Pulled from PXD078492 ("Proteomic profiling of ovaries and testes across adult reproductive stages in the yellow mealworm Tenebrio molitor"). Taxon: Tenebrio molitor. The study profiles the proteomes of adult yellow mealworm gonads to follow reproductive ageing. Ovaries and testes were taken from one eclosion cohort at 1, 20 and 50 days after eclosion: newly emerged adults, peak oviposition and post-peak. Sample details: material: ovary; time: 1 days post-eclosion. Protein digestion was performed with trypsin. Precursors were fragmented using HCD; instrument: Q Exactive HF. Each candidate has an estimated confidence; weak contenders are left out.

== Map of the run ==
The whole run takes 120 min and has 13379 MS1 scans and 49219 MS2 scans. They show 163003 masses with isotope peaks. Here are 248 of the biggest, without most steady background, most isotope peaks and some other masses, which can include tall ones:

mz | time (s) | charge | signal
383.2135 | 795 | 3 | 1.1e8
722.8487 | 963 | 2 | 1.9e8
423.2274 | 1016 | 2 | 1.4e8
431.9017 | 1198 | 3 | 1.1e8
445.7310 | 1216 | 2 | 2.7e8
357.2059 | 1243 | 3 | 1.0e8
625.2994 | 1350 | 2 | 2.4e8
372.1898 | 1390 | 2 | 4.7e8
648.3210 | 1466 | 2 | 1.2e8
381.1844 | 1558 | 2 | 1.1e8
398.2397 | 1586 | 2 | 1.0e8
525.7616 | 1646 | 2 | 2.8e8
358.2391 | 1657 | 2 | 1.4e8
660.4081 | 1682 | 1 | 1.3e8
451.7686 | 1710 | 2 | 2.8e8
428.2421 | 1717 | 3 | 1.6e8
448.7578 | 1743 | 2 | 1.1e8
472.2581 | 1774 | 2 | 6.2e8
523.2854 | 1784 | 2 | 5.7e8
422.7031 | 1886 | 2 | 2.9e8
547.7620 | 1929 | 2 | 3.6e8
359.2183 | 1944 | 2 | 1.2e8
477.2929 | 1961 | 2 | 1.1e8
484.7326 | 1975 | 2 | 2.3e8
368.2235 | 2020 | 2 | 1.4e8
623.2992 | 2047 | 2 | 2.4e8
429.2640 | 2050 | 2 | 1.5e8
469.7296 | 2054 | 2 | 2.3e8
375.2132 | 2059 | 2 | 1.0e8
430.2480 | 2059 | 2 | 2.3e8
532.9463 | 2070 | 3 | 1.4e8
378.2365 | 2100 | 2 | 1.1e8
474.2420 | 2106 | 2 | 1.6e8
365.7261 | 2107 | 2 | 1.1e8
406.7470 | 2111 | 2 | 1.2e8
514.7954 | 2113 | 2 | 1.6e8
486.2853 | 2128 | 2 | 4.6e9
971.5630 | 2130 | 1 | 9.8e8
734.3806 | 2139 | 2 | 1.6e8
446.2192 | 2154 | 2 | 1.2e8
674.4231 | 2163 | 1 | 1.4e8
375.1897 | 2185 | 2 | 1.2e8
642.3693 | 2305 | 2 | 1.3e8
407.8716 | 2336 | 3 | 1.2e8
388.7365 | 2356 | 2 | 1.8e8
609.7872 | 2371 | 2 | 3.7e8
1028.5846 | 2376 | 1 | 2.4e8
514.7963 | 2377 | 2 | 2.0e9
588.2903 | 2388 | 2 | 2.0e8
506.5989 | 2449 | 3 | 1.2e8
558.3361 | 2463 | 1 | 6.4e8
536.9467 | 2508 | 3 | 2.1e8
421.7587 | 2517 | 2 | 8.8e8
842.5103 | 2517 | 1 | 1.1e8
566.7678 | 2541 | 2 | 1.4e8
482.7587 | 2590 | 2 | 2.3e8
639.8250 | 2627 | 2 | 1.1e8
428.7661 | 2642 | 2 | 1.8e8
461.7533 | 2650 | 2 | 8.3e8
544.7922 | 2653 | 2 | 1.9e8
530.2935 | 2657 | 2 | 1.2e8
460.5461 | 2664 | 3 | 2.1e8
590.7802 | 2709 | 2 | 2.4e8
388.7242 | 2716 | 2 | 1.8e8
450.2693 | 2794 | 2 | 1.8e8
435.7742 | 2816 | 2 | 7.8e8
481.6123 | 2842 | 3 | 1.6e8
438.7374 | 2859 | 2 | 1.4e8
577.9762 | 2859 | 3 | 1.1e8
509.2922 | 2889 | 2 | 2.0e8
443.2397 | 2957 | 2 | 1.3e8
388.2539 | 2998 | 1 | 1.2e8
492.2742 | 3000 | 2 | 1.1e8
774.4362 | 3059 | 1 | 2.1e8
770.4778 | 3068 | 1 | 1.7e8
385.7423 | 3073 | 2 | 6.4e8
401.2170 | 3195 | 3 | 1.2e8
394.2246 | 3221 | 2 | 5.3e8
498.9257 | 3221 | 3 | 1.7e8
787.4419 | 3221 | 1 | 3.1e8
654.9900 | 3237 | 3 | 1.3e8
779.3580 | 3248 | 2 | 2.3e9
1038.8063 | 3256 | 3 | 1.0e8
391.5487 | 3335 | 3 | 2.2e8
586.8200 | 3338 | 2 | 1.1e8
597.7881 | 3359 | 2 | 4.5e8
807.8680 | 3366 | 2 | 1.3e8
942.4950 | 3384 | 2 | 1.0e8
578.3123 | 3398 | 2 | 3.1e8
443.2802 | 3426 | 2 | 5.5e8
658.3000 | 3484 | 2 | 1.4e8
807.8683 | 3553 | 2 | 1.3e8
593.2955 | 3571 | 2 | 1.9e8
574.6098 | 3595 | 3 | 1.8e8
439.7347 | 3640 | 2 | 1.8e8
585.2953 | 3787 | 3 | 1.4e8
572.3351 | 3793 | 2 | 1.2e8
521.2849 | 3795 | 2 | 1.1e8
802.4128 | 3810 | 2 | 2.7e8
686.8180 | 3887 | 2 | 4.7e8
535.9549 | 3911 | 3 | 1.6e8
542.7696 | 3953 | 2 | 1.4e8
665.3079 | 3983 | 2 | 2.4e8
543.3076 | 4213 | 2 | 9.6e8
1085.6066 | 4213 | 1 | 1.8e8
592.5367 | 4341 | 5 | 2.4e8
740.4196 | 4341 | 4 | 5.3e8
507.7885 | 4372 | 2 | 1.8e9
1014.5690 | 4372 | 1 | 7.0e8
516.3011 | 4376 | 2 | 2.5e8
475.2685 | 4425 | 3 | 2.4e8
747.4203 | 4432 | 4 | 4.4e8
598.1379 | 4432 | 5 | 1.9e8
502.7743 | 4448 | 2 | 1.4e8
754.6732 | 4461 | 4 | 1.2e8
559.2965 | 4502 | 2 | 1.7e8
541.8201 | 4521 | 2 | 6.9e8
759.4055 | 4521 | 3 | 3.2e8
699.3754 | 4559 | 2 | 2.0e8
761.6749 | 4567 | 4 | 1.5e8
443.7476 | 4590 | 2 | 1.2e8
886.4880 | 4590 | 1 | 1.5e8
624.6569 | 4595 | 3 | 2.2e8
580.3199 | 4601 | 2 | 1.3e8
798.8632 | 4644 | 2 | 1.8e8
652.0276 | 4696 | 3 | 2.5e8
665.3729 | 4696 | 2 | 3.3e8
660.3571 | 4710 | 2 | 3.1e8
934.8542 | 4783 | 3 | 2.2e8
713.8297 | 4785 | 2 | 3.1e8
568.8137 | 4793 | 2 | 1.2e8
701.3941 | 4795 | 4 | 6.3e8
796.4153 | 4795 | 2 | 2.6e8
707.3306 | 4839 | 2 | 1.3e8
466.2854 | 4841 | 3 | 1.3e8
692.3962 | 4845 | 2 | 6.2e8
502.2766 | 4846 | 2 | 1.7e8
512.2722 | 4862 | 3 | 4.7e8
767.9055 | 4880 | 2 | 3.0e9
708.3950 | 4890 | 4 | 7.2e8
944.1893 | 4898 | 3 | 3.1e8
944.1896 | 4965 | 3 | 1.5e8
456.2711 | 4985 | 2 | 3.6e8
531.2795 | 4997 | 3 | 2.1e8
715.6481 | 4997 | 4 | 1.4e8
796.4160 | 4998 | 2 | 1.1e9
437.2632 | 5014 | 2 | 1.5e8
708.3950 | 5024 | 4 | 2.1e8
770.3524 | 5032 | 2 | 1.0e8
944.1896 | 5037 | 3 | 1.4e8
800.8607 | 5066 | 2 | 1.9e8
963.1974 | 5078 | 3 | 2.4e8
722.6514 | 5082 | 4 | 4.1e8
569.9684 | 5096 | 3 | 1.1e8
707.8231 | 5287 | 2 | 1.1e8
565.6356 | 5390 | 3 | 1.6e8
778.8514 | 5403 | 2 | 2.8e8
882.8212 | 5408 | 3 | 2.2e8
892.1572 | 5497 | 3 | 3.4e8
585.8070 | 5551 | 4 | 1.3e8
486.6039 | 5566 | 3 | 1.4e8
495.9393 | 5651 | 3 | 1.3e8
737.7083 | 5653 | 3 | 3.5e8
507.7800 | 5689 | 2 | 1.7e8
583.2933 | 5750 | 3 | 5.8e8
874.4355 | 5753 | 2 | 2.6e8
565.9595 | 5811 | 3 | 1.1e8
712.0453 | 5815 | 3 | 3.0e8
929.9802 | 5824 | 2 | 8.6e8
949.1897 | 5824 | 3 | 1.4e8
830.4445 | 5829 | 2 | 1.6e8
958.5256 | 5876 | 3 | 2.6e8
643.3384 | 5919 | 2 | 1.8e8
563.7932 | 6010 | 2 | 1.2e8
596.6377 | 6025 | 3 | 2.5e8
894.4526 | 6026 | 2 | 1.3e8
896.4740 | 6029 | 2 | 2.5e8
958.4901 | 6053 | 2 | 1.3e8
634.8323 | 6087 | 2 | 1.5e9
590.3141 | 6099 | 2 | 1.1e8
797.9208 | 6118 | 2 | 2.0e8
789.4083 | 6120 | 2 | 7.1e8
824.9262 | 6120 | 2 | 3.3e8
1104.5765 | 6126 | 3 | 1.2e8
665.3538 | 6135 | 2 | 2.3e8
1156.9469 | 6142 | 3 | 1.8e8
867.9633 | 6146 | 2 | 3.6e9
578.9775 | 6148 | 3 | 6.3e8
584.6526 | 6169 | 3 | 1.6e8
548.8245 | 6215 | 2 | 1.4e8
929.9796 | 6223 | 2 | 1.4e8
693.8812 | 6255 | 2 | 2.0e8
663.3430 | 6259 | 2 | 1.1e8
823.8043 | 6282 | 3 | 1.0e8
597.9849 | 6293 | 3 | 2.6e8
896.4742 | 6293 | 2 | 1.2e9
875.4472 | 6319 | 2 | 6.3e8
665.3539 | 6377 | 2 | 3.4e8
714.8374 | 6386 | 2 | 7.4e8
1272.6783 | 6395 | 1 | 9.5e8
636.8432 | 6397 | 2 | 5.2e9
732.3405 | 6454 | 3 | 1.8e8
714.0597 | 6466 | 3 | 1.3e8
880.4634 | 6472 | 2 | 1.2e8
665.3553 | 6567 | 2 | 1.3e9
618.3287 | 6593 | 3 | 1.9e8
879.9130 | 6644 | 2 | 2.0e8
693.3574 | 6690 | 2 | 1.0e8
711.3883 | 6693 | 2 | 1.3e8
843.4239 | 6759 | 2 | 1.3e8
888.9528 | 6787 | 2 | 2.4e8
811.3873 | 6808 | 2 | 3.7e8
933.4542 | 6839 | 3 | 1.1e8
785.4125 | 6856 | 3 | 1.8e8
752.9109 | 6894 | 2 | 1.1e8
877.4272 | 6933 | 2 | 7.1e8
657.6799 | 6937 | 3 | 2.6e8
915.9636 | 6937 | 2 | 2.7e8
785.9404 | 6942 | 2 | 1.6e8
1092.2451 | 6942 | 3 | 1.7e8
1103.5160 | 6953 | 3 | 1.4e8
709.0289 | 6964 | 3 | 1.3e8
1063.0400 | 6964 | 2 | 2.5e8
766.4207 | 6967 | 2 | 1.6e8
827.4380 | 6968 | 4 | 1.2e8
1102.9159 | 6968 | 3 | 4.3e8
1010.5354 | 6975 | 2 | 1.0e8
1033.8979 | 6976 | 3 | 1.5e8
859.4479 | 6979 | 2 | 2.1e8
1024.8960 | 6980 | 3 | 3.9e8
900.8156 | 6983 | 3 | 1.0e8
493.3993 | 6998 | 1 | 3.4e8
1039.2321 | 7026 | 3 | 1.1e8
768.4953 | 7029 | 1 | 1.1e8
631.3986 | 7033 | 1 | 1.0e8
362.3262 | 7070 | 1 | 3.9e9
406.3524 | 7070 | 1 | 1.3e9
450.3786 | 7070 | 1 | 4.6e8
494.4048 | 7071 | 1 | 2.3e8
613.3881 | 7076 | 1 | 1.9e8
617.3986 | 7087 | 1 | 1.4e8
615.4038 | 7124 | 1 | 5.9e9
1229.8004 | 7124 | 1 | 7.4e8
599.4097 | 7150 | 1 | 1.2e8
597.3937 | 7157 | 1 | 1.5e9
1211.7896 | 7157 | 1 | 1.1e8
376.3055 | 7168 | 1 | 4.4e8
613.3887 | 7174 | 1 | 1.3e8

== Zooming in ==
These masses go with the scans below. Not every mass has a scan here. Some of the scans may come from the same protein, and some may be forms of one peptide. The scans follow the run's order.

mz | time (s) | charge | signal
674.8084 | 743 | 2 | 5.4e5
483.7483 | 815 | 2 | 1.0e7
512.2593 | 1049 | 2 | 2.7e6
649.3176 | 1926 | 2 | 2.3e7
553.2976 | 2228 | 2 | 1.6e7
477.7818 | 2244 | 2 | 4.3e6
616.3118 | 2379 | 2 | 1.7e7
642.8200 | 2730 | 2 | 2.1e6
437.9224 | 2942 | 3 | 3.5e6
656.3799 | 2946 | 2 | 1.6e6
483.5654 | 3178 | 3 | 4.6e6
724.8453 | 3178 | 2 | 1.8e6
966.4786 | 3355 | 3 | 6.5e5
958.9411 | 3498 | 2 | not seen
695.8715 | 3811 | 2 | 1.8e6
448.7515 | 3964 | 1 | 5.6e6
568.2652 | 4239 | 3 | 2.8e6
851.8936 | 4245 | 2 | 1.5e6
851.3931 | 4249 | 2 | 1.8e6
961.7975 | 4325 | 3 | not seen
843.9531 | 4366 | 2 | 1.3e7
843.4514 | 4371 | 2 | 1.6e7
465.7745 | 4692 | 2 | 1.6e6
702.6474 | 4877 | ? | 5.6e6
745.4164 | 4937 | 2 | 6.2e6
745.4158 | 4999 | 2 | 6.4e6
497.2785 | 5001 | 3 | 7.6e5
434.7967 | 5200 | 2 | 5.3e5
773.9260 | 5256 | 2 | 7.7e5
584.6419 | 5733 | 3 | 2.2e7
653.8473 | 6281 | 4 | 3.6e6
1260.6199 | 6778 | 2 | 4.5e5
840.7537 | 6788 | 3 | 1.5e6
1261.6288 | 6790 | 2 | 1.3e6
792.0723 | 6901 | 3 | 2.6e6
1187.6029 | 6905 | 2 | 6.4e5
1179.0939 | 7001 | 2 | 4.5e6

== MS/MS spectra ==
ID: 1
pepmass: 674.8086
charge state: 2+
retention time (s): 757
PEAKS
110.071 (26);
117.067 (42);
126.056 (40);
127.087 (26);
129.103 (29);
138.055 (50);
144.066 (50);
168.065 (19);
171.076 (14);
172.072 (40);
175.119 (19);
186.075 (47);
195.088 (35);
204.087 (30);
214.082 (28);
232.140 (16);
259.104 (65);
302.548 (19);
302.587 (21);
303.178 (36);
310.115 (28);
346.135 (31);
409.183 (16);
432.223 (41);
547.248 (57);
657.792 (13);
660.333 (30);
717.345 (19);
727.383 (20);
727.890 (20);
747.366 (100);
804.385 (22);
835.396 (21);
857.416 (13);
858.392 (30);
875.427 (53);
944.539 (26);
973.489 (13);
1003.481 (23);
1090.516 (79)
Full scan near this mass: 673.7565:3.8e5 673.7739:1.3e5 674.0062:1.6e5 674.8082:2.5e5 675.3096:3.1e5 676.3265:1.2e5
Peak identities:
- a1, 117.067
- y1, 175.119
- y2, 232.140
- b2, 259.104
- y3, 303.178
- b3, 346.135
- y4, 432.223
- y5, 547.248
- y6, 660.333
- y7, 747.366
- y8-H2O, 857.416
- y8-NH3, 858.392
- y8, 875.427
- y9, 1003.481
- y10, 1090.516
Sequence: (cam)-SNSQQSLDEAGR
Reliability: low
Other candidates: none
Source protein: Tumor protein D54 (GEV33_007911, A0A8J6HHQ6), if the peptide is right

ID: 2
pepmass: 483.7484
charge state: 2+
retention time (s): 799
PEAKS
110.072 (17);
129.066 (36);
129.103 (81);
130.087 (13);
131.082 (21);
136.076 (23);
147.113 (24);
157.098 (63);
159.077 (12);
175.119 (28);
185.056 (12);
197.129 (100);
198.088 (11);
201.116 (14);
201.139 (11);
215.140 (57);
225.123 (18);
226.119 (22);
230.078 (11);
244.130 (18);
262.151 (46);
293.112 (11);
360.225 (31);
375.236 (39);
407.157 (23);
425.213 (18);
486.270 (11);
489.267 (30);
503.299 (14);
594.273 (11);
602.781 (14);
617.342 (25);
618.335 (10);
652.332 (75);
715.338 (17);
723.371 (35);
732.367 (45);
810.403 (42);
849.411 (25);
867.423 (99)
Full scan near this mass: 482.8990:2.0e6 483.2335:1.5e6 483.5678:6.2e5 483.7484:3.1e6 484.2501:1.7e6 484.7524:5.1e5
Peak identities:
- a2, 129.103
- y1-NH3, 130.087
- internal SA-CO, 131.082
- immonium Y, 136.076
- y1, 147.113
- b2, 157.098
- internal SA, 159.077
- b3-H2O, 226.119
- b3, 244.130
- internal YE, 293.112
- y3, 360.225
- internal YEN, 407.157
- y8-H2O++, 425.213
- y4, 489.267
- y5, 652.332
- y6, 723.371
- y7, 810.403
- y8-H2O, 849.411
- y8, 867.423
Sequence: VGSAYENVK
Reliability: high
Other candidates: none
Source protein: Tumor protein D54 (GEV33_007911, A0A8J6HHQ6)

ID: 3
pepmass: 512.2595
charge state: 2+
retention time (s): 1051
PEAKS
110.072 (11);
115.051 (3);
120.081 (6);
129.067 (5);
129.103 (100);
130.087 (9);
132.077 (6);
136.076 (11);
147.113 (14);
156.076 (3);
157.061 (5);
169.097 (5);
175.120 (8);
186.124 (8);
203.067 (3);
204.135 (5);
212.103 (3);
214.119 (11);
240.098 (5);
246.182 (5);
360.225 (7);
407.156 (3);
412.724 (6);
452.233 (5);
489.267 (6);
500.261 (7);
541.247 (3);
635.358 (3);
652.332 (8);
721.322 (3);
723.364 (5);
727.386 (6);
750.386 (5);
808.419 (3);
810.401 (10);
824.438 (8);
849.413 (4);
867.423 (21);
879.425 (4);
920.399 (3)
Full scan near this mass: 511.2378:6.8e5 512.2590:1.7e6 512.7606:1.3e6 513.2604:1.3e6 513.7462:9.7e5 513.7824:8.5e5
Against scan 2, this peptide measures about 57.02 Da heavier. Recurring here: that scan's y1, y3, y4, y5, y6, y7 and y8. Shifted by that mass: scan 2's b2 to 214.119.
Peak identities:
- a1, 129.103
- y1-NH3, 130.087
- immonium Y, 136.076
- y1, 147.113
- a2, 186.124
- b2, 214.119
- y2, 246.182
- y3, 360.225
- internal YEN, 407.156
- y4, 489.267
- y5, 652.332
- y6, 723.364
- y7, 810.401
- y8-H2O, 849.413
- y8, 867.423
Sequence: (cam)-VGSAYENVK
Reliability: fairly high
Other candidates: none
Source protein: Tumor protein D54 (GEV33_007911, A0A8J6HHQ6)

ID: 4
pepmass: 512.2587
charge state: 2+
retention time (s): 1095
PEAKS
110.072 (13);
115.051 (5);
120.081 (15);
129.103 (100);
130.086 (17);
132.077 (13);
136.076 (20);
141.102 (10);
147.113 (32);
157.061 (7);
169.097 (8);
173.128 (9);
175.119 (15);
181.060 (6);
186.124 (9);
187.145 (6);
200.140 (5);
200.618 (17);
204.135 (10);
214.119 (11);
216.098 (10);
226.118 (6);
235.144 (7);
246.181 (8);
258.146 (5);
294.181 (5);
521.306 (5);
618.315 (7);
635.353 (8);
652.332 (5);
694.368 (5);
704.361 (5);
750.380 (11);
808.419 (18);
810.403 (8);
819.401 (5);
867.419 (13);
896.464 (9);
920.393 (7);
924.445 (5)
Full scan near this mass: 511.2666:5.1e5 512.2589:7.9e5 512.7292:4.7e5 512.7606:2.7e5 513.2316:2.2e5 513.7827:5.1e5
Peak identities: nothing assigned
Sequence: unidentified

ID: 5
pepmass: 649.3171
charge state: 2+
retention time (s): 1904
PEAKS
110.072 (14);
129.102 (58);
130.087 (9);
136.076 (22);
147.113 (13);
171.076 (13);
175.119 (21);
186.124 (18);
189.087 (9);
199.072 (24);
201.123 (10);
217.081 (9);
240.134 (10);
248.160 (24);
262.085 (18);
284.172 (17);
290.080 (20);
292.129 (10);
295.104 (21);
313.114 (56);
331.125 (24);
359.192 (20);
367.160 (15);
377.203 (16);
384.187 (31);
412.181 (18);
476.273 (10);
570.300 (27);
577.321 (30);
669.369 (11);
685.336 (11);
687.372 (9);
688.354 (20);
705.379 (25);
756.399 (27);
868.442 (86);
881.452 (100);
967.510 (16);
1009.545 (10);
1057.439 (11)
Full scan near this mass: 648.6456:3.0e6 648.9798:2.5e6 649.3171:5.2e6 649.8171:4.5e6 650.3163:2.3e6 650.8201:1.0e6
Peak identities:
- y1-H2O, 129.102
- y1-NH3, 130.087
- immonium Y, 136.076
- y1, 147.113
- a2, 189.087
- b2-H2O, 199.072
- internal TV, 201.123
- b2, 217.081
- y2, 248.160
- internal YQ, 292.129
- b3-H2O, 313.114
- b3, 331.125
- y3-H2O, 359.192
- y3, 377.203
- b4-H2O, 412.181
- y4, 476.273
- y5, 577.321
- y6-H2O, 687.372
- y6-NH3, 688.354
- y6, 705.379
- y7, 868.442
- y8, 967.510
Sequence: ESNVYQTVETK
Reliability: high
Other candidates: none
Source protein: Tumor protein D54 (GEV33_007911, A0A8J6HHQ6)

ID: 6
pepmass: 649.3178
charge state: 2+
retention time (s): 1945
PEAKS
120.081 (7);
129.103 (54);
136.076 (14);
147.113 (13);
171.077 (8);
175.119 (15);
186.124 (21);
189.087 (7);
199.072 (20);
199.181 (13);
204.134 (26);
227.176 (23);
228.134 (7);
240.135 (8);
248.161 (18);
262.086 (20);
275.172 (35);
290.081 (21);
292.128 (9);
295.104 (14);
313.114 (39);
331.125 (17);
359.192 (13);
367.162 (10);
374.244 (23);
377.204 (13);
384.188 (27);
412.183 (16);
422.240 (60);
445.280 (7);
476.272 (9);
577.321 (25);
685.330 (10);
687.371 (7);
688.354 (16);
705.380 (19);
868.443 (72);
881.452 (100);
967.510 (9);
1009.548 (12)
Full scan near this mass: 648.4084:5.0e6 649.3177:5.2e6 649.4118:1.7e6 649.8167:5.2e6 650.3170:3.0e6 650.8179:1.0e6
Same precursor as scan 5. Shared peaks include scan 5's y1, y2, y3, y4, y5, y6, y7 and y8.
Peak identities:
- y1-H2O, 129.103
- immonium Y, 136.076
- y1, 147.113
- a2, 189.087
- b2-H2O, 199.072
- y2, 248.161
- b3-H2O, 313.114
- b3, 331.125
- y3-H2O, 359.192
- y3, 377.204
- b4-H2O, 412.183
- y4, 476.272
- y5, 577.321
- y6-H2O, 687.371
- y6-NH3, 688.354
- y6, 705.380
- y7, 868.443
- y8, 967.510
Sequence: ESNVYQTVETK
Reliability: high
Other candidates: none
Source protein: Tumor protein D54 (GEV33_007911, A0A8J6HHQ6)

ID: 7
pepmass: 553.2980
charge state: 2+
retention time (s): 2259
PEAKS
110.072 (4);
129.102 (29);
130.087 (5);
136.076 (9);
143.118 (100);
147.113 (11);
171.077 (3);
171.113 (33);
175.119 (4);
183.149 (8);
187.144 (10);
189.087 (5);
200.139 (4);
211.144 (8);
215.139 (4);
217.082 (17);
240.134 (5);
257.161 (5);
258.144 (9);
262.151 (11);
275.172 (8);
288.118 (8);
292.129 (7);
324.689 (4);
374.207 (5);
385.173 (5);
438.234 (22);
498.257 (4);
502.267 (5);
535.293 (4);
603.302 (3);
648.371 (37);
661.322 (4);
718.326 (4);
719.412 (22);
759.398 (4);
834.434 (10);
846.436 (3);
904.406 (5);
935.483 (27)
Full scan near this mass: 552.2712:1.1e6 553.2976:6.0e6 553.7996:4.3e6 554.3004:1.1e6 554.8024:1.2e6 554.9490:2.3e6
Peak identities:
- y1-H2O, 129.102
- y1-NH3, 130.087
- immonium Y, 136.076
- a2, 143.118
- y1, 147.113
- b2, 171.113
- internal PI-CO, 183.149
- internal TD-CO, 189.087
- internal PI, 211.144
- internal TD, 217.082
- y2-H2O, 257.161
- y2-NH3, 258.144
- y2, 275.172
- internal TDA, 288.118
- internal YQ, 292.129
- y5++, 324.689
- internal PIY, 374.207
- internal TDAP, 385.173
- y3, 438.234
- internal PIYQ, 502.267
- y5, 648.371
- y6, 719.412
- y7, 834.434
- y8, 935.483
Sequence: AVTDAPIYQK
Reliability: high
Other candidates: none
Source protein: Tumor protein D54 (GEV33_007911, A0A8J6HHQ6)

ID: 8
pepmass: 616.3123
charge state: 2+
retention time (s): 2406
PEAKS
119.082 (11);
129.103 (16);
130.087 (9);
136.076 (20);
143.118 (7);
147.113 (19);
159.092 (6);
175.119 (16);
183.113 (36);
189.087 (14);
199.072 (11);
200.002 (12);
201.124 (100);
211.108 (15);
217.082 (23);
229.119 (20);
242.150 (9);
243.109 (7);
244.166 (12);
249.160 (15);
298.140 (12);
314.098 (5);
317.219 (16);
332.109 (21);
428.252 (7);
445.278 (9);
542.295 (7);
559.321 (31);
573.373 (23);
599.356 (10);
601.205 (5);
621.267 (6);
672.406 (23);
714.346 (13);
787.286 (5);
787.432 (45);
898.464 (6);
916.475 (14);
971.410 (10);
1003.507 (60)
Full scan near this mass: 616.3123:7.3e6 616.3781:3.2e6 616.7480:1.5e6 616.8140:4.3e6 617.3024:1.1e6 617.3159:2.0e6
Peak identities:
- y1-H2O, 129.103
- y1-NH3, 130.087
- y1, 147.113
- internal SE-CO, 189.087
- internal SE-H2O, 199.072
- a2, 201.124
- b2-H2O, 211.108
- internal SE, 217.082
- b2, 229.119
- internal NQ, 243.109
- b3-H2O, 298.140
- internal SED-H2O, 314.098
- y3, 317.219
- internal SED, 332.109
- y4-NH3, 428.252
- y4, 445.278
- y5-NH3, 542.295
- y5, 559.321
- y6, 672.406
- y7, 787.432
- y8-H2O, 898.464
- y8, 916.475
- y9, 1003.507
Sequence: EVSEDINQGIK
Reliability: high
Other candidates: none
Source protein: Tumor protein D54 (GEV33_007911, A0A8J6HHQ6)

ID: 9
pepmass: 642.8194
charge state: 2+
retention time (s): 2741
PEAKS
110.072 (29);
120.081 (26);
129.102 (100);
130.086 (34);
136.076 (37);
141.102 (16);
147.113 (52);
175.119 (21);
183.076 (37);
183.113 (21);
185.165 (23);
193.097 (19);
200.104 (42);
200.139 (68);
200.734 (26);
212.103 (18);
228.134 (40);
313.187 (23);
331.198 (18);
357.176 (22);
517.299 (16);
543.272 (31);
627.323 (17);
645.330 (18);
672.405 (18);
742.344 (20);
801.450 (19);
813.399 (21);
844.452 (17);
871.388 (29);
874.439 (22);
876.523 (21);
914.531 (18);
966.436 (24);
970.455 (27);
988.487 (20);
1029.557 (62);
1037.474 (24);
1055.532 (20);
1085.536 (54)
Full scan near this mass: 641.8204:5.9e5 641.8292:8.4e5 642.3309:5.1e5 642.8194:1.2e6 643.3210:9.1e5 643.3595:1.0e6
Peak identities:
- y1-H2O, 129.102
- y1-NH3, 130.086
- y1, 147.113
- b2-NH3, 183.076
- b2, 200.104
- y2-H2O, 200.139
- y5, 517.299
- y10++, 543.272
- y8, 874.439
- y9, 988.487
- y10, 1085.536
Sequence: AQPNGNWIGEAK
Reliability: fairly high
Other candidates: none
Source protein: GRAM domain-containing protein (GEV33_011996, A0A8J6L9C8)

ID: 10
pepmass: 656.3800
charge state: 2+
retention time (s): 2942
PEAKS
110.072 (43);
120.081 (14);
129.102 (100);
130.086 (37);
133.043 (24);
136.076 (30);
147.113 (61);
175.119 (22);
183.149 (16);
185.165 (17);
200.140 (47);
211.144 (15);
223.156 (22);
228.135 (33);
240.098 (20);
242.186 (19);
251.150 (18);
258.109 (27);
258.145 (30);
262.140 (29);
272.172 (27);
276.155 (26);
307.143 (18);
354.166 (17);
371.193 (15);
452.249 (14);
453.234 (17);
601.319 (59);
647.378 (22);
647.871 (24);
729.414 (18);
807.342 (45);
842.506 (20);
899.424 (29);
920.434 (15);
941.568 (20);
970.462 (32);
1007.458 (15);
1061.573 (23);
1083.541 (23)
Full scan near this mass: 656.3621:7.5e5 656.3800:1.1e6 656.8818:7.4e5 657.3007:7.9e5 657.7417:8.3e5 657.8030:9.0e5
Peak identities:
- y1-H2O, 129.102
- y1-NH3, 130.086
- y1, 147.113
- b2-H2O, 240.098
- b2, 258.109
- y2-H2O, 258.145
- y2, 276.155
- b3-NH3, 354.166
- b3, 371.193
- b4-H2O, 452.249
- b4-NH3, 453.234
- y5, 601.319
- parent-H2O++, 647.378
- parent-NH3++, 647.871
- y6, 729.414
- y7, 842.506
- y8, 941.568
Sequence: QEIVLKPIDEK
Reliability: high
Other candidates: none
Source protein: C2H2-type domain-containing protein (GEV33_007943, A0A8J6HHN7)

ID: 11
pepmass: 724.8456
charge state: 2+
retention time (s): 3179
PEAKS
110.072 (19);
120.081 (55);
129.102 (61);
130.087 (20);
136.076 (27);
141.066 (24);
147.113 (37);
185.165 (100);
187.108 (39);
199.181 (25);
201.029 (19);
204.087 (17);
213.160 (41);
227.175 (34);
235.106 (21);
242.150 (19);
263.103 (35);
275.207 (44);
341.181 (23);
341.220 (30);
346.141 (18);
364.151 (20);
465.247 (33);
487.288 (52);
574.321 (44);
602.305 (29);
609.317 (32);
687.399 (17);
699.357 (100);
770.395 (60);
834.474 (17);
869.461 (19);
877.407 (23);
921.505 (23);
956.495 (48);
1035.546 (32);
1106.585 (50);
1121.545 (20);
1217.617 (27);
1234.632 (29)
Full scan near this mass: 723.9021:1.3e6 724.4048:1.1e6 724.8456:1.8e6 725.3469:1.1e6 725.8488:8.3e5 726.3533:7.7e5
Peak identities:
- immonium H, 110.072
- immonium F, 120.081
- y1-H2O, 129.102
- y1-NH3, 130.087
- y1, 147.113
- y2-NH3, 187.108
- a2, 235.106
- b2, 263.103
- b3-H2O, 346.141
- b3, 364.151
- y5, 465.247
- y6, 602.305
- y7, 699.357
- y8, 770.395
- y9, 869.461
- y10, 956.495
Sequence: FDTESVAPHGGFGK
Reliability: high
Other candidates: none
Source protein: C2H2-type domain-containing protein (GEV33_007943, A0A8J6HHN7)

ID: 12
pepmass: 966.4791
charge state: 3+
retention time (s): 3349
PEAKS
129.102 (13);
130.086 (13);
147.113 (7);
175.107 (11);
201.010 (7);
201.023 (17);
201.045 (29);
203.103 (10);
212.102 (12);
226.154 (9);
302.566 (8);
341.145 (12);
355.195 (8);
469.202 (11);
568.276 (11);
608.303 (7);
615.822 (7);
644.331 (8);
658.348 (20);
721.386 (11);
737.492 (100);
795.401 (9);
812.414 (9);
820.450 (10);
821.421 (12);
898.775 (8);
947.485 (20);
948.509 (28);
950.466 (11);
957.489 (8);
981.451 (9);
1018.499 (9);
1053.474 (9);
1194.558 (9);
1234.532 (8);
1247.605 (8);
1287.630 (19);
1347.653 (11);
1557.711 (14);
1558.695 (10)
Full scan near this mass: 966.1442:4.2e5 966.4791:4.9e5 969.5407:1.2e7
Peak identities:
- y1-H2O, 129.102
- y1-NH3, 130.086
- y1, 147.113
- a2, 175.107
- b2, 203.103
- internal PNE, 341.145
- internal EPK, 355.195
- internal PNEQ, 469.202
- y13++, 644.331
- y6, 658.348
- y8-H2O, 812.414
- y16++, 821.421
- y25+++, 898.775
- y18++, 950.466
- b18-H2O++, 981.451
- y10, 1018.499
- y13, 1287.630
- y25++, 1347.653
Sequence: TTPNEQVQVEEPKEPTATSATPQQASK isolated at M+1
Reliability: fairly high
Other candidates: none
Source protein: V-type proton ATPase 21 kDa proteolipid subunit c'' (GEV33_004537, A0A8J6HP91)

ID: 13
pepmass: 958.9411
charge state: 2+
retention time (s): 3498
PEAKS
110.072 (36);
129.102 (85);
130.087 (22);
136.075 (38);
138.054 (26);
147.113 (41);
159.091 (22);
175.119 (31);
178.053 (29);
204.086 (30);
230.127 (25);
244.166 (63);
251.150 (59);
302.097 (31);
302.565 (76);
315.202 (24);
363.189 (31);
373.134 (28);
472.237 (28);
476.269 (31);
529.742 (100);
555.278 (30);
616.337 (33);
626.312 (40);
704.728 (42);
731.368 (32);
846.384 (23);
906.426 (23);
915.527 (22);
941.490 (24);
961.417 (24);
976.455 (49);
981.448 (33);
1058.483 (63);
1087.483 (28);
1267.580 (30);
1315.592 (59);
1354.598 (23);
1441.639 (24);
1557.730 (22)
Peak identities:
- y1-H2O, 129.102
- y1-NH3, 130.087
- immonium Y, 136.075
- y1, 147.113
- y3, 363.189
- y4, 476.269
- y9, 976.455
- y10-NH3, 1087.483
- y11, 1267.580
- y12, 1354.598
- y13, 1441.639
Sequence: LSTSSSSYQGDDNVLSEK
Reliability: fairly high
Other candidates: none
Source protein: V-type proton ATPase 21 kDa proteolipid subunit c'' (GEV33_004537, A0A8J6HP91)

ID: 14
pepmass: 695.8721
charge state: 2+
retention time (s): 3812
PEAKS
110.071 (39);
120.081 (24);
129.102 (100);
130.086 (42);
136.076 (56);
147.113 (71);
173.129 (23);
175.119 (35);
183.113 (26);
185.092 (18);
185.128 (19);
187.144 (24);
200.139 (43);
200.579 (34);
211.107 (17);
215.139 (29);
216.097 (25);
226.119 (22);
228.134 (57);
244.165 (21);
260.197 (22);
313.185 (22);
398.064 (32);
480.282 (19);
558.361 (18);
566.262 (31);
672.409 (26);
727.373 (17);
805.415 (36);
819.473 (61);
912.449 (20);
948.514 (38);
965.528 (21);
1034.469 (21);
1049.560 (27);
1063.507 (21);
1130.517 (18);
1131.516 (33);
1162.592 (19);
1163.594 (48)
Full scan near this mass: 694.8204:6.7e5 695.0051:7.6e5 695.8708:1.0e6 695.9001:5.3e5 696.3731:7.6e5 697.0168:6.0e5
Peak identities:
- immonium F, 120.081
- y1-H2O, 129.102
- y1-NH3, 130.086
- y1, 147.113
- a2, 200.139
- b2-NH3, 211.107
- b2, 228.134
- y2, 260.197
- y5, 558.361
- y6, 672.409
- y7, 819.473
- y8, 948.514
- y9, 1049.560
- y10, 1163.594
Sequence: LNNTEFNGQIIK
Reliability: high
Other candidates: none
Source protein: V-type proton ATPase 21 kDa proteolipid subunit c'' (GEV33_004537, A0A8J6HP91)

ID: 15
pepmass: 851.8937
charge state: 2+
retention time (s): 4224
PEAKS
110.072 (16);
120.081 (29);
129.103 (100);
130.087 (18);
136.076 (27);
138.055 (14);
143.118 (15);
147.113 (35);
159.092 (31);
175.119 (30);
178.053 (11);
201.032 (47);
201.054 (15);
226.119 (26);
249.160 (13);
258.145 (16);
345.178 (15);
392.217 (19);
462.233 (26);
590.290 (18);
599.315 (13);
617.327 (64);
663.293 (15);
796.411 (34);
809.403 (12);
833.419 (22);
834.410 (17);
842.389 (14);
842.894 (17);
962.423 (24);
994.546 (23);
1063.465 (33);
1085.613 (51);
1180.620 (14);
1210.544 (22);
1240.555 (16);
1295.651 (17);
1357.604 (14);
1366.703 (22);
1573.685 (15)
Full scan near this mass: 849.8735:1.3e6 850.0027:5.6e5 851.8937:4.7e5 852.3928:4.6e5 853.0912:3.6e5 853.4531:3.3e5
Peak identities:
- immonium F, 120.081
- y1-H2O, 129.103
- y1-NH3, 130.087
- y1, 147.113
- immonium W, 159.092
- y2-H2O, 258.145
- b3, 345.178
- y3, 462.233
- y5, 590.290
- parent-H2O++, 842.389
- parent-NH3++, 842.894
- y9, 962.423
- y10, 1063.465
- y11, 1210.544
- b12, 1240.555
- y12, 1357.604
- y14, 1573.685
Sequence: KTDFFTGGEEGAWEK isolated at M+1
Reliability: high
Other candidates: none
Source protein: Nuclear migration protein nudC (GEV33_010915, A0A8J6HCH7)

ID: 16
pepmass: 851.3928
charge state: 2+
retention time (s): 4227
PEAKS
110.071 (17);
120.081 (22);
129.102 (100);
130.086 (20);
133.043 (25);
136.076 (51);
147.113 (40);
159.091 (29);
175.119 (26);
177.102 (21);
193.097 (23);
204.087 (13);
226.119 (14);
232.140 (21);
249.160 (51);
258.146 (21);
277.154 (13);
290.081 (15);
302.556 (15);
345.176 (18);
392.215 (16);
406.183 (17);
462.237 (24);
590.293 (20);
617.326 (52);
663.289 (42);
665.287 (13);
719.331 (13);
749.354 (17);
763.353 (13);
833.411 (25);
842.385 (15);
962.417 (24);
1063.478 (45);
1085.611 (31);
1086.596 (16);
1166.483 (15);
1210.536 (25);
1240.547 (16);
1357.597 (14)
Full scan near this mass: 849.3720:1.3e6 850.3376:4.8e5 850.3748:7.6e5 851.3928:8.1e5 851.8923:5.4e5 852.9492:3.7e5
Peak identities:
- immonium F, 120.081
- y1-H2O, 129.102
- y1-NH3, 130.086
- y1, 147.113
- immonium W, 159.091
- y2-H2O, 258.146
- b3, 345.176
- y3, 462.237
- y5, 590.293
- y6, 719.331
- parent-H2O++, 842.385
- y9, 962.417
- y10, 1063.478
- y11, 1210.536
- b12, 1240.547
- y12, 1357.597
Sequence: KTDFFTGGEEGAWEK
Reliability: high
Other candidates: none
Source protein: Nuclear migration protein nudC (GEV33_010915, A0A8J6HCH7)

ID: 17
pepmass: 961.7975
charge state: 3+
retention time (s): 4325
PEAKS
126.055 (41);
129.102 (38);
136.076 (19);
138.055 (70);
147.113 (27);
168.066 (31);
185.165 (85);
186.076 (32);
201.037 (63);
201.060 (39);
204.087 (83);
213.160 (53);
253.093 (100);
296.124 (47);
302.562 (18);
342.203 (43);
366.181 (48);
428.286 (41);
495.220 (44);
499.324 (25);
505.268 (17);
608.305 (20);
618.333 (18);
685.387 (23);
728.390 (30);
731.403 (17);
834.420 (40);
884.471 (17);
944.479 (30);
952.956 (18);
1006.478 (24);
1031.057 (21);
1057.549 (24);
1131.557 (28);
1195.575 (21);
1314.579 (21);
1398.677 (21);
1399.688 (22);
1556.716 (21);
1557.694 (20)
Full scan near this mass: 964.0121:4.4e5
Peak identities: nothing assigned
Sequence: no peptide assigned

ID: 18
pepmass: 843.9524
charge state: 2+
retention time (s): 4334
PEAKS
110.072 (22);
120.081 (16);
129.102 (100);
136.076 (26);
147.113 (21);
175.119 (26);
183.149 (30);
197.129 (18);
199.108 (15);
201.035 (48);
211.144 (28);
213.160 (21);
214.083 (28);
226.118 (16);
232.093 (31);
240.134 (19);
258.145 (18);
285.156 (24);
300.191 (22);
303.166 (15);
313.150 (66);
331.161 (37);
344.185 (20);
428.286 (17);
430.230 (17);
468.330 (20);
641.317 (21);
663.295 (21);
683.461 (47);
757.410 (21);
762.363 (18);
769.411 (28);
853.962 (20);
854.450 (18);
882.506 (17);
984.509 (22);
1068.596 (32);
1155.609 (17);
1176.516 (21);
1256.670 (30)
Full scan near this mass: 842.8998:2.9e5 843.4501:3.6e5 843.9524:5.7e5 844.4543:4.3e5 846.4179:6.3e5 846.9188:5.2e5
Peak identities:
- b3-H2O, 214.083
- b3, 232.093
- y3, 300.191
- a4, 303.166
- b4-H2O, 313.150
- b4, 331.161
- y4, 428.286
- b5, 430.230
- internal PTIAEE, 641.317
- y7, 757.410
- y10, 1068.596
- y12, 1256.670
Sequence: SGSVVTSPTIAEEKPLA isolated at M+1
Reliability: high
Other candidates: none
Source protein: Tumor protein D54 (GEV33_007911, A0A8J6HHQ6)

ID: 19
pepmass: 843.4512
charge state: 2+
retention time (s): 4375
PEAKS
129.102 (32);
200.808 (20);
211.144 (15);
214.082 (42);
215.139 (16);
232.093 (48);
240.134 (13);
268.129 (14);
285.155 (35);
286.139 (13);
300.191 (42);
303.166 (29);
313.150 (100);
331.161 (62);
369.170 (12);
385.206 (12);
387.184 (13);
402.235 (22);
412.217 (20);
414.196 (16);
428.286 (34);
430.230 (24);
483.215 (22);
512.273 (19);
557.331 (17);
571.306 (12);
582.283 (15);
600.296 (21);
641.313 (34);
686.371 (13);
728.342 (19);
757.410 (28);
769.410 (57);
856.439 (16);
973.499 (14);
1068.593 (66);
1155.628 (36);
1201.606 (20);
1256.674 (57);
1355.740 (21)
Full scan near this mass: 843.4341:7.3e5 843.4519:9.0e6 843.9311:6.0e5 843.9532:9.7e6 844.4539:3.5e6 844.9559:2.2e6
Peak identities:
- internal PL, 211.144
- b3-H2O, 214.082
- internal TI, 215.139
- b3, 232.093
- internal TSP-H2O, 268.129
- internal TSP, 286.139
- y3, 300.191
- a4, 303.166
- b4-H2O, 313.150
- b4, 331.161
- internal VTSP, 385.206
- a5, 402.235
- b5-H2O, 412.217
- y4, 428.286
- b5, 430.230
- internal PTIAE, 512.273
- y5, 557.331
- b7-H2O, 600.296
- internal PTIAEE, 641.313
- y6, 686.371
- y7, 757.410
- y10, 1068.593
- y11, 1155.628
- y12, 1256.674
- y13, 1355.740
Sequence: SGSVVTSPTIAEEKPLA
Reliability: high
Other candidates: none
Source protein: Tumor protein D54 (GEV33_007911, A0A8J6HHQ6)

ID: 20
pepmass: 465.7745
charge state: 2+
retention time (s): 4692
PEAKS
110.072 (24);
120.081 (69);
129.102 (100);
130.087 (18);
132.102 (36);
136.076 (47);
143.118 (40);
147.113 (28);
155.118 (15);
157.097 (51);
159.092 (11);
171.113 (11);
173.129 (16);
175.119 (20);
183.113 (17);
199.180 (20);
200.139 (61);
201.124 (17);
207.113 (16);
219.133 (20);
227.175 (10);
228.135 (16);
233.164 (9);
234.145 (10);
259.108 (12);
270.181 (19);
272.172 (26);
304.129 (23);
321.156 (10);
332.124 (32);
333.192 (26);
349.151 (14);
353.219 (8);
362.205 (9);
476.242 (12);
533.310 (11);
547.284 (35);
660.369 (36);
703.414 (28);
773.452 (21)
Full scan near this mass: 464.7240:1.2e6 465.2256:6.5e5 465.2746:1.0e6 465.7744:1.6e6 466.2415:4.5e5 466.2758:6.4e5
Peak identities:
- y1-H2O, 129.102
- y1-NH3, 130.087
- y1, 147.113
- immonium W, 159.092
- a2, 200.139
- b2, 228.135
- y2, 333.192
- y4, 533.310
- y6, 703.414
Sequence: NLGITVWK
Reliability: high
Other candidates: none
Source protein: Tumor protein D54 (GEV33_007911, A0A8J6HHQ6)

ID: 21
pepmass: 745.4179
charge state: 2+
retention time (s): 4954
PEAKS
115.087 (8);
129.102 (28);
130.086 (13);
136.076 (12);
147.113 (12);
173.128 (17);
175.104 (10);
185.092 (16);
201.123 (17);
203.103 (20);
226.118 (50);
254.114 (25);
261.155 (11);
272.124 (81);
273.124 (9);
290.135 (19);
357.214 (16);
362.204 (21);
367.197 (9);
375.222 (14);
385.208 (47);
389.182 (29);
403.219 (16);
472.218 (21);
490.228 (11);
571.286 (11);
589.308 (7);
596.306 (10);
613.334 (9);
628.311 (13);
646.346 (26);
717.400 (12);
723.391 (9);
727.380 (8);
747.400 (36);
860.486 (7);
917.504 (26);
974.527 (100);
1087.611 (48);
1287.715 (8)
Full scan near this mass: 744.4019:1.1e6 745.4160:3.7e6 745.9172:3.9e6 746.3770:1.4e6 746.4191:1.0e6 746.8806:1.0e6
Peak identities:
- y1-H2O, 129.102
- y1-NH3, 130.086
- y1, 147.113
- internal SI-CO, 173.128
- b2-H2O, 185.092
- internal SI, 201.123
- b2, 203.103
- y2, 261.155
- b3-H2O, 272.124
- b3, 290.135
- y3, 362.204
- a4, 375.222
- b4-H2O, 385.208
- b4, 403.219
- y7, 747.400
- y8, 860.486
- y9, 917.504
- y10, 974.527
- y11, 1087.611
Sequence: TTSIIGGITGNITNK
Reliability: high
Other candidates: none
Source protein: Tumor protein D54 (GEV33_007911, A0A8J6HHQ6)

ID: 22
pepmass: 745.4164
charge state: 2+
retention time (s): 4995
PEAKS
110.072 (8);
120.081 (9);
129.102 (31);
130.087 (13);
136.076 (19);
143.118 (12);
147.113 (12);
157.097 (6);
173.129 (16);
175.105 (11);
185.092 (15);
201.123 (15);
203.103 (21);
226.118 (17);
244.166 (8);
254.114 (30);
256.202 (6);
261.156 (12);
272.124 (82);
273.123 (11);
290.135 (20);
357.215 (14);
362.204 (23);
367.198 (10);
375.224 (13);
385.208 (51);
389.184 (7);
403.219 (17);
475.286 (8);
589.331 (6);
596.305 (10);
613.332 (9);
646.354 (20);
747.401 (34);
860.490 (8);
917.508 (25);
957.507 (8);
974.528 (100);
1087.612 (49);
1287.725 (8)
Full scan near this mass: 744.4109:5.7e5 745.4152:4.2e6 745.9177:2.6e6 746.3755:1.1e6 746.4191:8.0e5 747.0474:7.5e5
Same precursor as scan 21. Shared peaks include that scan's y1, y2, y3, y7, y8, y9, y10 and y11.
Peak identities:
- y1-H2O, 129.102
- y1-NH3, 130.087
- y1, 147.113
- internal SI-CO, 173.129
- a2, 175.105
- b2-H2O, 185.092
- internal SI, 201.123
- b2, 203.103
- y2, 261.156
- b3-H2O, 272.124
- b3, 290.135
- y3, 362.204
- a4, 375.224
- b4-H2O, 385.208
- b4, 403.219
- y4, 475.286
- y5, 589.331
- y6, 646.354
- y7, 747.401
- y8, 860.490
- y9, 917.508
- y10-NH3, 957.507
- y10, 974.528
- y11, 1087.612
- y13, 1287.725
Sequence: TTSIIGGITGNITNK
Reliability: high
Other candidates: none
Source protein: Tumor protein D54 (GEV33_007911, A0A8J6HHQ6)

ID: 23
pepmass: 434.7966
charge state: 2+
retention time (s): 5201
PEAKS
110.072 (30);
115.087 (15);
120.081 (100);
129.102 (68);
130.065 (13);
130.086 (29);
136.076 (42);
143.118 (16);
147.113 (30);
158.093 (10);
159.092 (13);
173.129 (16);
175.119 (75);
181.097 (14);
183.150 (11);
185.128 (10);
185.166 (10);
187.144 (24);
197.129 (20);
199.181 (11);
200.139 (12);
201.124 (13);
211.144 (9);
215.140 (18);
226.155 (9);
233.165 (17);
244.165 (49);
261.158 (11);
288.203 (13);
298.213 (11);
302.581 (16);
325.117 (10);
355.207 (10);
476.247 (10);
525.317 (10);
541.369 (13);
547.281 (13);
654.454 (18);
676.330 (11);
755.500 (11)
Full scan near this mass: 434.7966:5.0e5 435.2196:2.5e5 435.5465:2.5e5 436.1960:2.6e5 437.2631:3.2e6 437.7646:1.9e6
Peak identities:
- y1-H2O, 129.102
- y1-NH3, 130.086
- y1, 147.113
- a2, 187.144
- b2-H2O, 197.129
- b2, 215.140
- y2-H2O, 226.155
- y2, 244.165
- internal LAL, 298.213
- y5, 541.369
- y6, 654.454
- y7, 755.500
Sequence: LTLALLPK
Reliability: high
Other candidates: none
Source protein: Nuclear pore complex protein Nup205 (GEV33_012919, A0A8J6L8J0)

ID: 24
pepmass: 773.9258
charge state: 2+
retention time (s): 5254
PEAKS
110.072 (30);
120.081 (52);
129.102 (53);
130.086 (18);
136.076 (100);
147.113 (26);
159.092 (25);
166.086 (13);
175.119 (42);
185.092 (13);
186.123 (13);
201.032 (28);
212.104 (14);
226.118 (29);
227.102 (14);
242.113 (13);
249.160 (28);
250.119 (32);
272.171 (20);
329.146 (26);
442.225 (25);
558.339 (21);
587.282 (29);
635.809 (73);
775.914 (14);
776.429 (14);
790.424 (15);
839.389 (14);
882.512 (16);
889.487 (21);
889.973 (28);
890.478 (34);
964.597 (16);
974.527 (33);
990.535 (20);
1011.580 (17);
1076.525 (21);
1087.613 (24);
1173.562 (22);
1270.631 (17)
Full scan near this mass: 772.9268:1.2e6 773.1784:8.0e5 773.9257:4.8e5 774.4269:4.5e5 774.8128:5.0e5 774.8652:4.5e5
Peak identities:
- y1-H2O, 129.102
- y1-NH3, 130.086
- y1, 147.113
- b2-H2O, 242.113
- b3-H2O, 329.146
- b4-H2O, 442.225
- y10, 974.527
- y11, 1087.613
Sequence: (cam)-TTSIIGGITGNITNK
Reliability: very low
Other candidates: none
Source protein: Tumor protein D54 (GEV33_007911, A0A8J6HHQ6), if the peptide is right

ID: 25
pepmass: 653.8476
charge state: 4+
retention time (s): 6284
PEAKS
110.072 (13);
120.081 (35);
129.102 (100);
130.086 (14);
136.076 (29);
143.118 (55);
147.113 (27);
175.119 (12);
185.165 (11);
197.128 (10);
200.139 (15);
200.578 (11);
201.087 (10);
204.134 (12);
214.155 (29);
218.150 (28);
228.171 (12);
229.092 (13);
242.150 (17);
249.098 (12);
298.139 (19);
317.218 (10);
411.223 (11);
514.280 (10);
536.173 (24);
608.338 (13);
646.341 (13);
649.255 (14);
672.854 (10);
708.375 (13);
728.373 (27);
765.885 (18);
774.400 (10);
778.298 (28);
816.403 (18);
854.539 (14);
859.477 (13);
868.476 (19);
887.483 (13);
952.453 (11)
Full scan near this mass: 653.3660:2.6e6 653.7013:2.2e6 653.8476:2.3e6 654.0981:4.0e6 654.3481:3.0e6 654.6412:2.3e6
Peak identities:
- y1-H2O, 129.102
- y1-NH3, 130.086
- y1, 147.113
- y2-H2O, 200.139
- y2, 218.150
- b2, 228.171
- internal PAE, 298.139
- internal PAEI, 411.223
- y11++, 608.338
- y6, 646.341
- y12++, 672.854
- y13++, 708.375
- y14++, 765.885
- y7, 774.400
- y15++, 816.403
- b8, 868.476
- y8, 887.483
Sequence: VKPAEITELTDAEAEKLQAELDAK
Reliability: high
Other candidates: none
Source protein: Nuclear migration protein nudC (GEV33_010915, A0A8J6HCH7)

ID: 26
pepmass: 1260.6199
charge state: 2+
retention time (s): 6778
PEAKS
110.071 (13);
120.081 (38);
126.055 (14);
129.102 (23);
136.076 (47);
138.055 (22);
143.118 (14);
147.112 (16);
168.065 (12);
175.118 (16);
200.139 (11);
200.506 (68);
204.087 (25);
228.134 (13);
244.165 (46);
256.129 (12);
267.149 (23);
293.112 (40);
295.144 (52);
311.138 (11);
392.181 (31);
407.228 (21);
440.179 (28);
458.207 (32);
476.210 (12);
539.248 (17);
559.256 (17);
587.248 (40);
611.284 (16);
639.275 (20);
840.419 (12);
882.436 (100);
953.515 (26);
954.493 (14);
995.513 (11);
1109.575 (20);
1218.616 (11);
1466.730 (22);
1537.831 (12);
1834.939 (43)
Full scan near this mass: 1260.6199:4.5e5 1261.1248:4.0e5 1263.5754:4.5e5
Peak identities:
- immonium F, 120.081
- y1-H2O, 129.102
- immonium Y, 136.076
- y1, 147.112
- internal NI-CO, 200.139
- internal NI, 228.134
- y2, 244.165
- internal PAS, 256.129
- a2, 267.149
- internal YE, 293.112
- b2, 295.144
- internal FY, 311.138
- internal YEV, 392.181
- y3, 407.228
- internal FYE, 440.179
- b3, 458.207
- internal PTNY, 476.210
- internal FYEV, 539.248
- a4, 559.256
- b4, 587.248
- internal PTNYY, 639.275
- y7, 882.436
- y8, 995.513
- y9, 1109.575
- y12, 1466.730
- y16, 1834.939
Sequence: FFYEVPASLTQQNIPTNYYPK
Reliability: fairly high
Other candidates: none
Source protein: C2H2-type domain-containing protein (GEV33_007943, A0A8J6HHN7)

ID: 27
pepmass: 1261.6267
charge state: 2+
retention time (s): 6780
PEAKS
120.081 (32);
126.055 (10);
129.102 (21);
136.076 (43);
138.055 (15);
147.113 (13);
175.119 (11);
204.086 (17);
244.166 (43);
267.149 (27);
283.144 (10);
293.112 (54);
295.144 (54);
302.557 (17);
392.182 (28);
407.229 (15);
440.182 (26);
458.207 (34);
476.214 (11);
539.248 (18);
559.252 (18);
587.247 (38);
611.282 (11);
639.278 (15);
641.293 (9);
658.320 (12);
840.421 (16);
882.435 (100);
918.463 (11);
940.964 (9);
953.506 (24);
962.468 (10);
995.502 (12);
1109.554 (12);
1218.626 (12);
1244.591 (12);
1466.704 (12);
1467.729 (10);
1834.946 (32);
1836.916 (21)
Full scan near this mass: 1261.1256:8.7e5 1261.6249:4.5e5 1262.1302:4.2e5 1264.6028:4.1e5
Peak identities:
- immonium F, 120.081
- y1-H2O, 129.102
- immonium Y, 136.076
- y1, 147.113
- y2, 244.166
- a2, 267.149
- internal YE, 293.112
- b2, 295.144
- internal YEV, 392.182
- y3, 407.229
- internal FYE, 440.182
- b3, 458.207
- internal PTNY, 476.214
- internal FYEV, 539.248
- a4, 559.252
- b4, 587.247
- internal PTNYY, 639.278
- y7, 882.435
- y9, 1109.554
- y16, 1834.946
- b16, 1836.916
Sequence: FFYEVPASLTQQNIPTNYYPK isolated at M+2
Reliability: high
Other candidates: none
Source protein: C2H2-type domain-containing protein (GEV33_007943, A0A8J6HHN7)

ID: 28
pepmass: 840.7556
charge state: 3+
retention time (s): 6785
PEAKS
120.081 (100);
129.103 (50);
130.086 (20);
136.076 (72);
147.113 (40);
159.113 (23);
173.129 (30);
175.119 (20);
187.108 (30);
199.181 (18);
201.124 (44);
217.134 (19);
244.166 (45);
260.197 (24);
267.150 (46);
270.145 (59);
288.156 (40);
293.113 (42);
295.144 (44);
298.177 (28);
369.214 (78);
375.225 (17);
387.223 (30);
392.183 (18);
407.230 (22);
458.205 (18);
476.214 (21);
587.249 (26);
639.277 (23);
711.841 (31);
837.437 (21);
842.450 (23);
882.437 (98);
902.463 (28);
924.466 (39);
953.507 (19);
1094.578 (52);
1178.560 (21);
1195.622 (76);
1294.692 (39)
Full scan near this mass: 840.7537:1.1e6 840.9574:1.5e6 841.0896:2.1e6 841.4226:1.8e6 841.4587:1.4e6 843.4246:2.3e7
The same neutral mass as scan 26, at another charge and at about the same time. Shared peaks include that scan's b2, b3, b4, y1, y2, y3 and y7.
Peak identities:
- immonium F, 120.081
- y1-H2O, 129.103
- y1-NH3, 130.086
- immonium Y, 136.076
- y1, 147.113
- y2, 244.166
- a2, 267.150
- b2, 295.144
- internal PASL, 369.214
- internal YEV, 392.183
- y3, 407.230
- b3, 458.205
- internal PTNY, 476.214
- b4, 587.249
- internal PTNYY, 639.277
- y7, 882.437
Sequence: FFYEVPASLTQQNIPTNYYPK
Reliability: fairly high
Other candidates: none
Source protein: C2H2-type domain-containing protein (GEV33_007943, A0A8J6HHN7)

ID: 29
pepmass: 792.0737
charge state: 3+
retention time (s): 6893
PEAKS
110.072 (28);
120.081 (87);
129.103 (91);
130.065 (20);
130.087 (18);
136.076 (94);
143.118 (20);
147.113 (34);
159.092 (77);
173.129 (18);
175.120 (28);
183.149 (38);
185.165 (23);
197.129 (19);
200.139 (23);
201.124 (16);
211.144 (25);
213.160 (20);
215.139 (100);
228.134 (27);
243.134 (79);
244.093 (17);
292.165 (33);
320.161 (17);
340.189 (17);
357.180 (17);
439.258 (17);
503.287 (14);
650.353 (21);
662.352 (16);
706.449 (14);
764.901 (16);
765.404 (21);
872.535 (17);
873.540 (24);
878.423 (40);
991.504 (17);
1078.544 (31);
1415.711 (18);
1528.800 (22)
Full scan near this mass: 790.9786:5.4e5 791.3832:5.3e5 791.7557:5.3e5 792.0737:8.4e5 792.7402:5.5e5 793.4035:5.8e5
Peak identities:
- immonium H, 110.072
- immonium F, 120.081
- y1-H2O, 129.103
- y1-NH3, 130.087
- y1, 147.113
- immonium W, 159.092
- internal VI-CO, 185.165
- internal NL-CO, 200.139
- internal VI, 213.160
- a2, 215.139
- internal NL, 228.134
- b2, 243.134
- y4, 503.287
- y5, 650.353
- y13++, 764.901
- y13++ isotope, 765.404
- y12, 1415.711
- y13, 1528.800
Sequence: LEESTWVIEDGHTLLFNLEK isolated at M+1
Reliability: fairly high
Other candidates: none
Source protein: Nuclear migration protein nudC (GEV33_010915, A0A8J6HCH7)

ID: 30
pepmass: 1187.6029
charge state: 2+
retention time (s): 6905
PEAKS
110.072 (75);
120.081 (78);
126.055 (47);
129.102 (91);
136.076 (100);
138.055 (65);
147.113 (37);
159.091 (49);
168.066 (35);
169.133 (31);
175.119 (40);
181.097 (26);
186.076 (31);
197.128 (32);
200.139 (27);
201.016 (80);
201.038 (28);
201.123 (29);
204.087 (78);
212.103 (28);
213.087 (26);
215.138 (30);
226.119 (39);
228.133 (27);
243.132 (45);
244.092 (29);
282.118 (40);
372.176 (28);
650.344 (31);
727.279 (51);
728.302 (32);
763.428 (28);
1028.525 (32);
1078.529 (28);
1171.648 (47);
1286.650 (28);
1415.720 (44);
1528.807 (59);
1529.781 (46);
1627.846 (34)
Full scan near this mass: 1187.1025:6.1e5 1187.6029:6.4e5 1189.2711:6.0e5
Peak identities:
- immonium H, 110.072
- immonium F, 120.081
- y1-H2O, 129.102
- y1, 147.113
- immonium W, 159.091
- a2, 215.138
- b2, 243.132
- b3, 372.176
- y5, 650.344
- y6, 763.428
- y10, 1171.648
- y11, 1286.650
- y12, 1415.720
- y13, 1528.807
- y14, 1627.846
Sequence: LEESTWVIEDGHTLLFNLEK isolated at M+1
Reliability: high
Other candidates: none
Source protein: Nuclear migration protein nudC (GEV33_010915, A0A8J6HCH7)

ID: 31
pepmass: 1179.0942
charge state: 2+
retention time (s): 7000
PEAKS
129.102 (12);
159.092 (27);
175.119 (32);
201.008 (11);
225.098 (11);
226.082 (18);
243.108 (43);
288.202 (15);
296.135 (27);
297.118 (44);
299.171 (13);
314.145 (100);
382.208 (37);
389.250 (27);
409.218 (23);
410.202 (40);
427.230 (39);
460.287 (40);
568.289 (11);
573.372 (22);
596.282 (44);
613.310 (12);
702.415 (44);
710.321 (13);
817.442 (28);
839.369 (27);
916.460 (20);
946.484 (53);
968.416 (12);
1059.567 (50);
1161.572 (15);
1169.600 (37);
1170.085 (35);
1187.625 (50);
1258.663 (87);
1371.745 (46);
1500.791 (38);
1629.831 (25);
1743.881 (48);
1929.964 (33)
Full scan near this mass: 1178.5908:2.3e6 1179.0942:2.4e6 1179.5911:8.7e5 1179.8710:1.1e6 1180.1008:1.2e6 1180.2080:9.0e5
Peak identities:
- immonium W, 159.092
- y1, 175.119
- b2-H2O, 225.098
- b2-NH3, 226.082
- b2, 243.108
- y2, 288.202
- b3-H2O, 296.135
- b3-NH3, 297.118
- internal NAL, 299.171
- b3, 314.145
- y3, 389.250
- b4-H2O, 409.218
- b4-NH3, 410.202
- b4, 427.230
- y4, 460.287
- y5, 573.372
- b5-NH3, 596.282
- b5, 613.310
- y6, 702.415
- b6-NH3, 710.321
- y7, 817.442
- b7-NH3, 839.369
- y8, 946.484
- b8-NH3, 968.416
- y9, 1059.567
- parent-NH3++, 1170.085
- y10, 1187.625
- y11, 1258.663
- y12, 1371.745
- y13, 1500.791
- y14, 1629.831
- y15, 1743.881
- y16, 1929.964
Sequence: QNALWNEELAQIEDEIATLR isolated at M+1
Reliability: high
Other candidates: none
Source protein: Tumor protein D54 (GEV33_007911, A0A8J6HHQ6)

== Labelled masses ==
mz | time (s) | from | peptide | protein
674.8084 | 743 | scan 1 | (cam)-SNSQQSLDEAGR (uncertain) | Tumor protein D54 (A0A8J6HHQ6), if the peptide is right
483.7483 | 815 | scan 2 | VGSAYENVK | Tumor protein D54 (A0A8J6HHQ6)
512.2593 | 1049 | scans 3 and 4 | (cam)-VGSAYENVK | Tumor protein D54 (A0A8J6HHQ6)
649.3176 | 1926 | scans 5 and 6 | ESNVYQTVETK | Tumor protein D54 (A0A8J6HHQ6)
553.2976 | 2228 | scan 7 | AVTDAPIYQK | Tumor protein D54 (A0A8J6HHQ6)
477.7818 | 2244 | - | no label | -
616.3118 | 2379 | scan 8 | EVSEDINQGIK | Tumor protein D54 (A0A8J6HHQ6)
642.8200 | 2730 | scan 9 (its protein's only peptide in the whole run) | AQPNGNWIGEAK | GRAM domain-containing protein (A0A8J6L9C8) (rests on one peptide)
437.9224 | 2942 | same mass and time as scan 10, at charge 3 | QEIVLKPIDEK | C2H2-type domain-containing protein (A0A8J6HHN7)
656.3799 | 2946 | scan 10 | QEIVLKPIDEK | C2H2-type domain-containing protein (A0A8J6HHN7)
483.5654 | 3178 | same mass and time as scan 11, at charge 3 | FDTESVAPHGGFGK | C2H2-type domain-containing protein (A0A8J6HHN7)
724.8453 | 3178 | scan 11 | FDTESVAPHGGFGK | C2H2-type domain-containing protein (A0A8J6HHN7)
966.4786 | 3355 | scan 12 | TTPNEQVQVEEPKEPTATSATPQQASK isolated at M+1 | V-type proton ATPase 21 kDa proteolipid subunit c'' (A0A8J6HP91)
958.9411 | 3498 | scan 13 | LSTSSSSYQGDDNVLSEK | V-type proton ATPase 21 kDa proteolipid subunit c'' (A0A8J6HP91)
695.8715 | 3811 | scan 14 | LNNTEFNGQIIK | V-type proton ATPase 21 kDa proteolipid subunit c'' (A0A8J6HP91)
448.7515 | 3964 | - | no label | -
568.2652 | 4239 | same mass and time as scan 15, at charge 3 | KTDFFTGGEEGAWEK isolated at M+1 | Nuclear migration protein nudC (A0A8J6HCH7)
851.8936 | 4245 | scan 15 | KTDFFTGGEEGAWEK isolated at M+1 | Nuclear migration protein nudC (A0A8J6HCH7)
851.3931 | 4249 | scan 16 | KTDFFTGGEEGAWEK | Nuclear migration protein nudC (A0A8J6HCH7)
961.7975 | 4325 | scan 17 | no label | -
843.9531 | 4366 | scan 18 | SGSVVTSPTIAEEKPLA isolated at M+1 | Tumor protein D54 (A0A8J6HHQ6)
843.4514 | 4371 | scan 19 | SGSVVTSPTIAEEKPLA | Tumor protein D54 (A0A8J6HHQ6)
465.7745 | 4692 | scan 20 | NLGITVWK | Tumor protein D54 (A0A8J6HHQ6)
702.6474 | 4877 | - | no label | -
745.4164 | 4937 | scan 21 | TTSIIGGITGNITNK | Tumor protein D54 (A0A8J6HHQ6)
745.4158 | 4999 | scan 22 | TTSIIGGITGNITNK | Tumor protein D54 (A0A8J6HHQ6)
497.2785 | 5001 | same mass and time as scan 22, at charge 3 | TTSIIGGITGNITNK | Tumor protein D54 (A0A8J6HHQ6)
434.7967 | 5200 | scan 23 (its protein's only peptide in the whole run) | LTLALLPK | Nuclear pore complex protein Nup205 (A0A8J6L8J0) (rests on one peptide)
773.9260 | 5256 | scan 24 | (cam)-TTSIIGGITGNITNK (only a guess) | Tumor protein D54 (A0A8J6HHQ6), if the peptide is right
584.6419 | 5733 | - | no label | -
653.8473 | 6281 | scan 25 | VKPAEITELTDAEAEKLQAELDAK | Nuclear migration protein nudC (A0A8J6HCH7)
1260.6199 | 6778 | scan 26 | FFYEVPASLTQQNIPTNYYPK | C2H2-type domain-containing protein (A0A8J6HHN7)
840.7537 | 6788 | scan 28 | FFYEVPASLTQQNIPTNYYPK | C2H2-type domain-containing protein (A0A8J6HHN7)
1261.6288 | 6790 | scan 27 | FFYEVPASLTQQNIPTNYYPK isolated at M+2 | C2H2-type domain-containing protein (A0A8J6HHN7)
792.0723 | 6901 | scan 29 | LEESTWVIEDGHTLLFNLEK isolated at M+1 | Nuclear migration protein nudC (A0A8J6HCH7)
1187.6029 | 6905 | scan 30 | LEESTWVIEDGHTLLFNLEK isolated at M+1 | Nuclear migration protein nudC (A0A8J6HCH7)
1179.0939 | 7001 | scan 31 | QNALWNEELAQIEDEIATLR isolated at M+1 | Tumor protein D54 (A0A8J6HHQ6)

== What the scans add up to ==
- Scans 2, 3, 5, 6, 7, 8, 18, 19, 20, 21, 22 and 31: 8 peptides of Tumor protein D54 (GEV33_007911, A0A8J6HHQ6). These scans cover residues 151-170, 186-204, 208-218, 225-249, 266-274 and 295-311 of its 311 residues. Scans 1 and 24 may belong here too.
- Scans 10, 11, 26, 27 and 28: 3 peptides of C2H2-type domain-containing protein (GEV33_007943, A0A8J6HHN7). These scans cover residues 131-151, 170-180 and 225-238 of its 568 residues.
- Scans 12, 13 and 14: 3 peptides of V-type proton ATPase 21 kDa proteolipid subunit c'' (GEV33_004537, A0A8J6HP91). These scans cover residues 686-703, 796-822 and 913-924 of its 1392 residues.
- Scans 15, 16, 25, 29 and 30: 3 peptides of Nuclear migration protein nudC (GEV33_010915, A0A8J6HCH7). These scans cover residues 40-54, 98-121 and 815-834 of its 918 residues.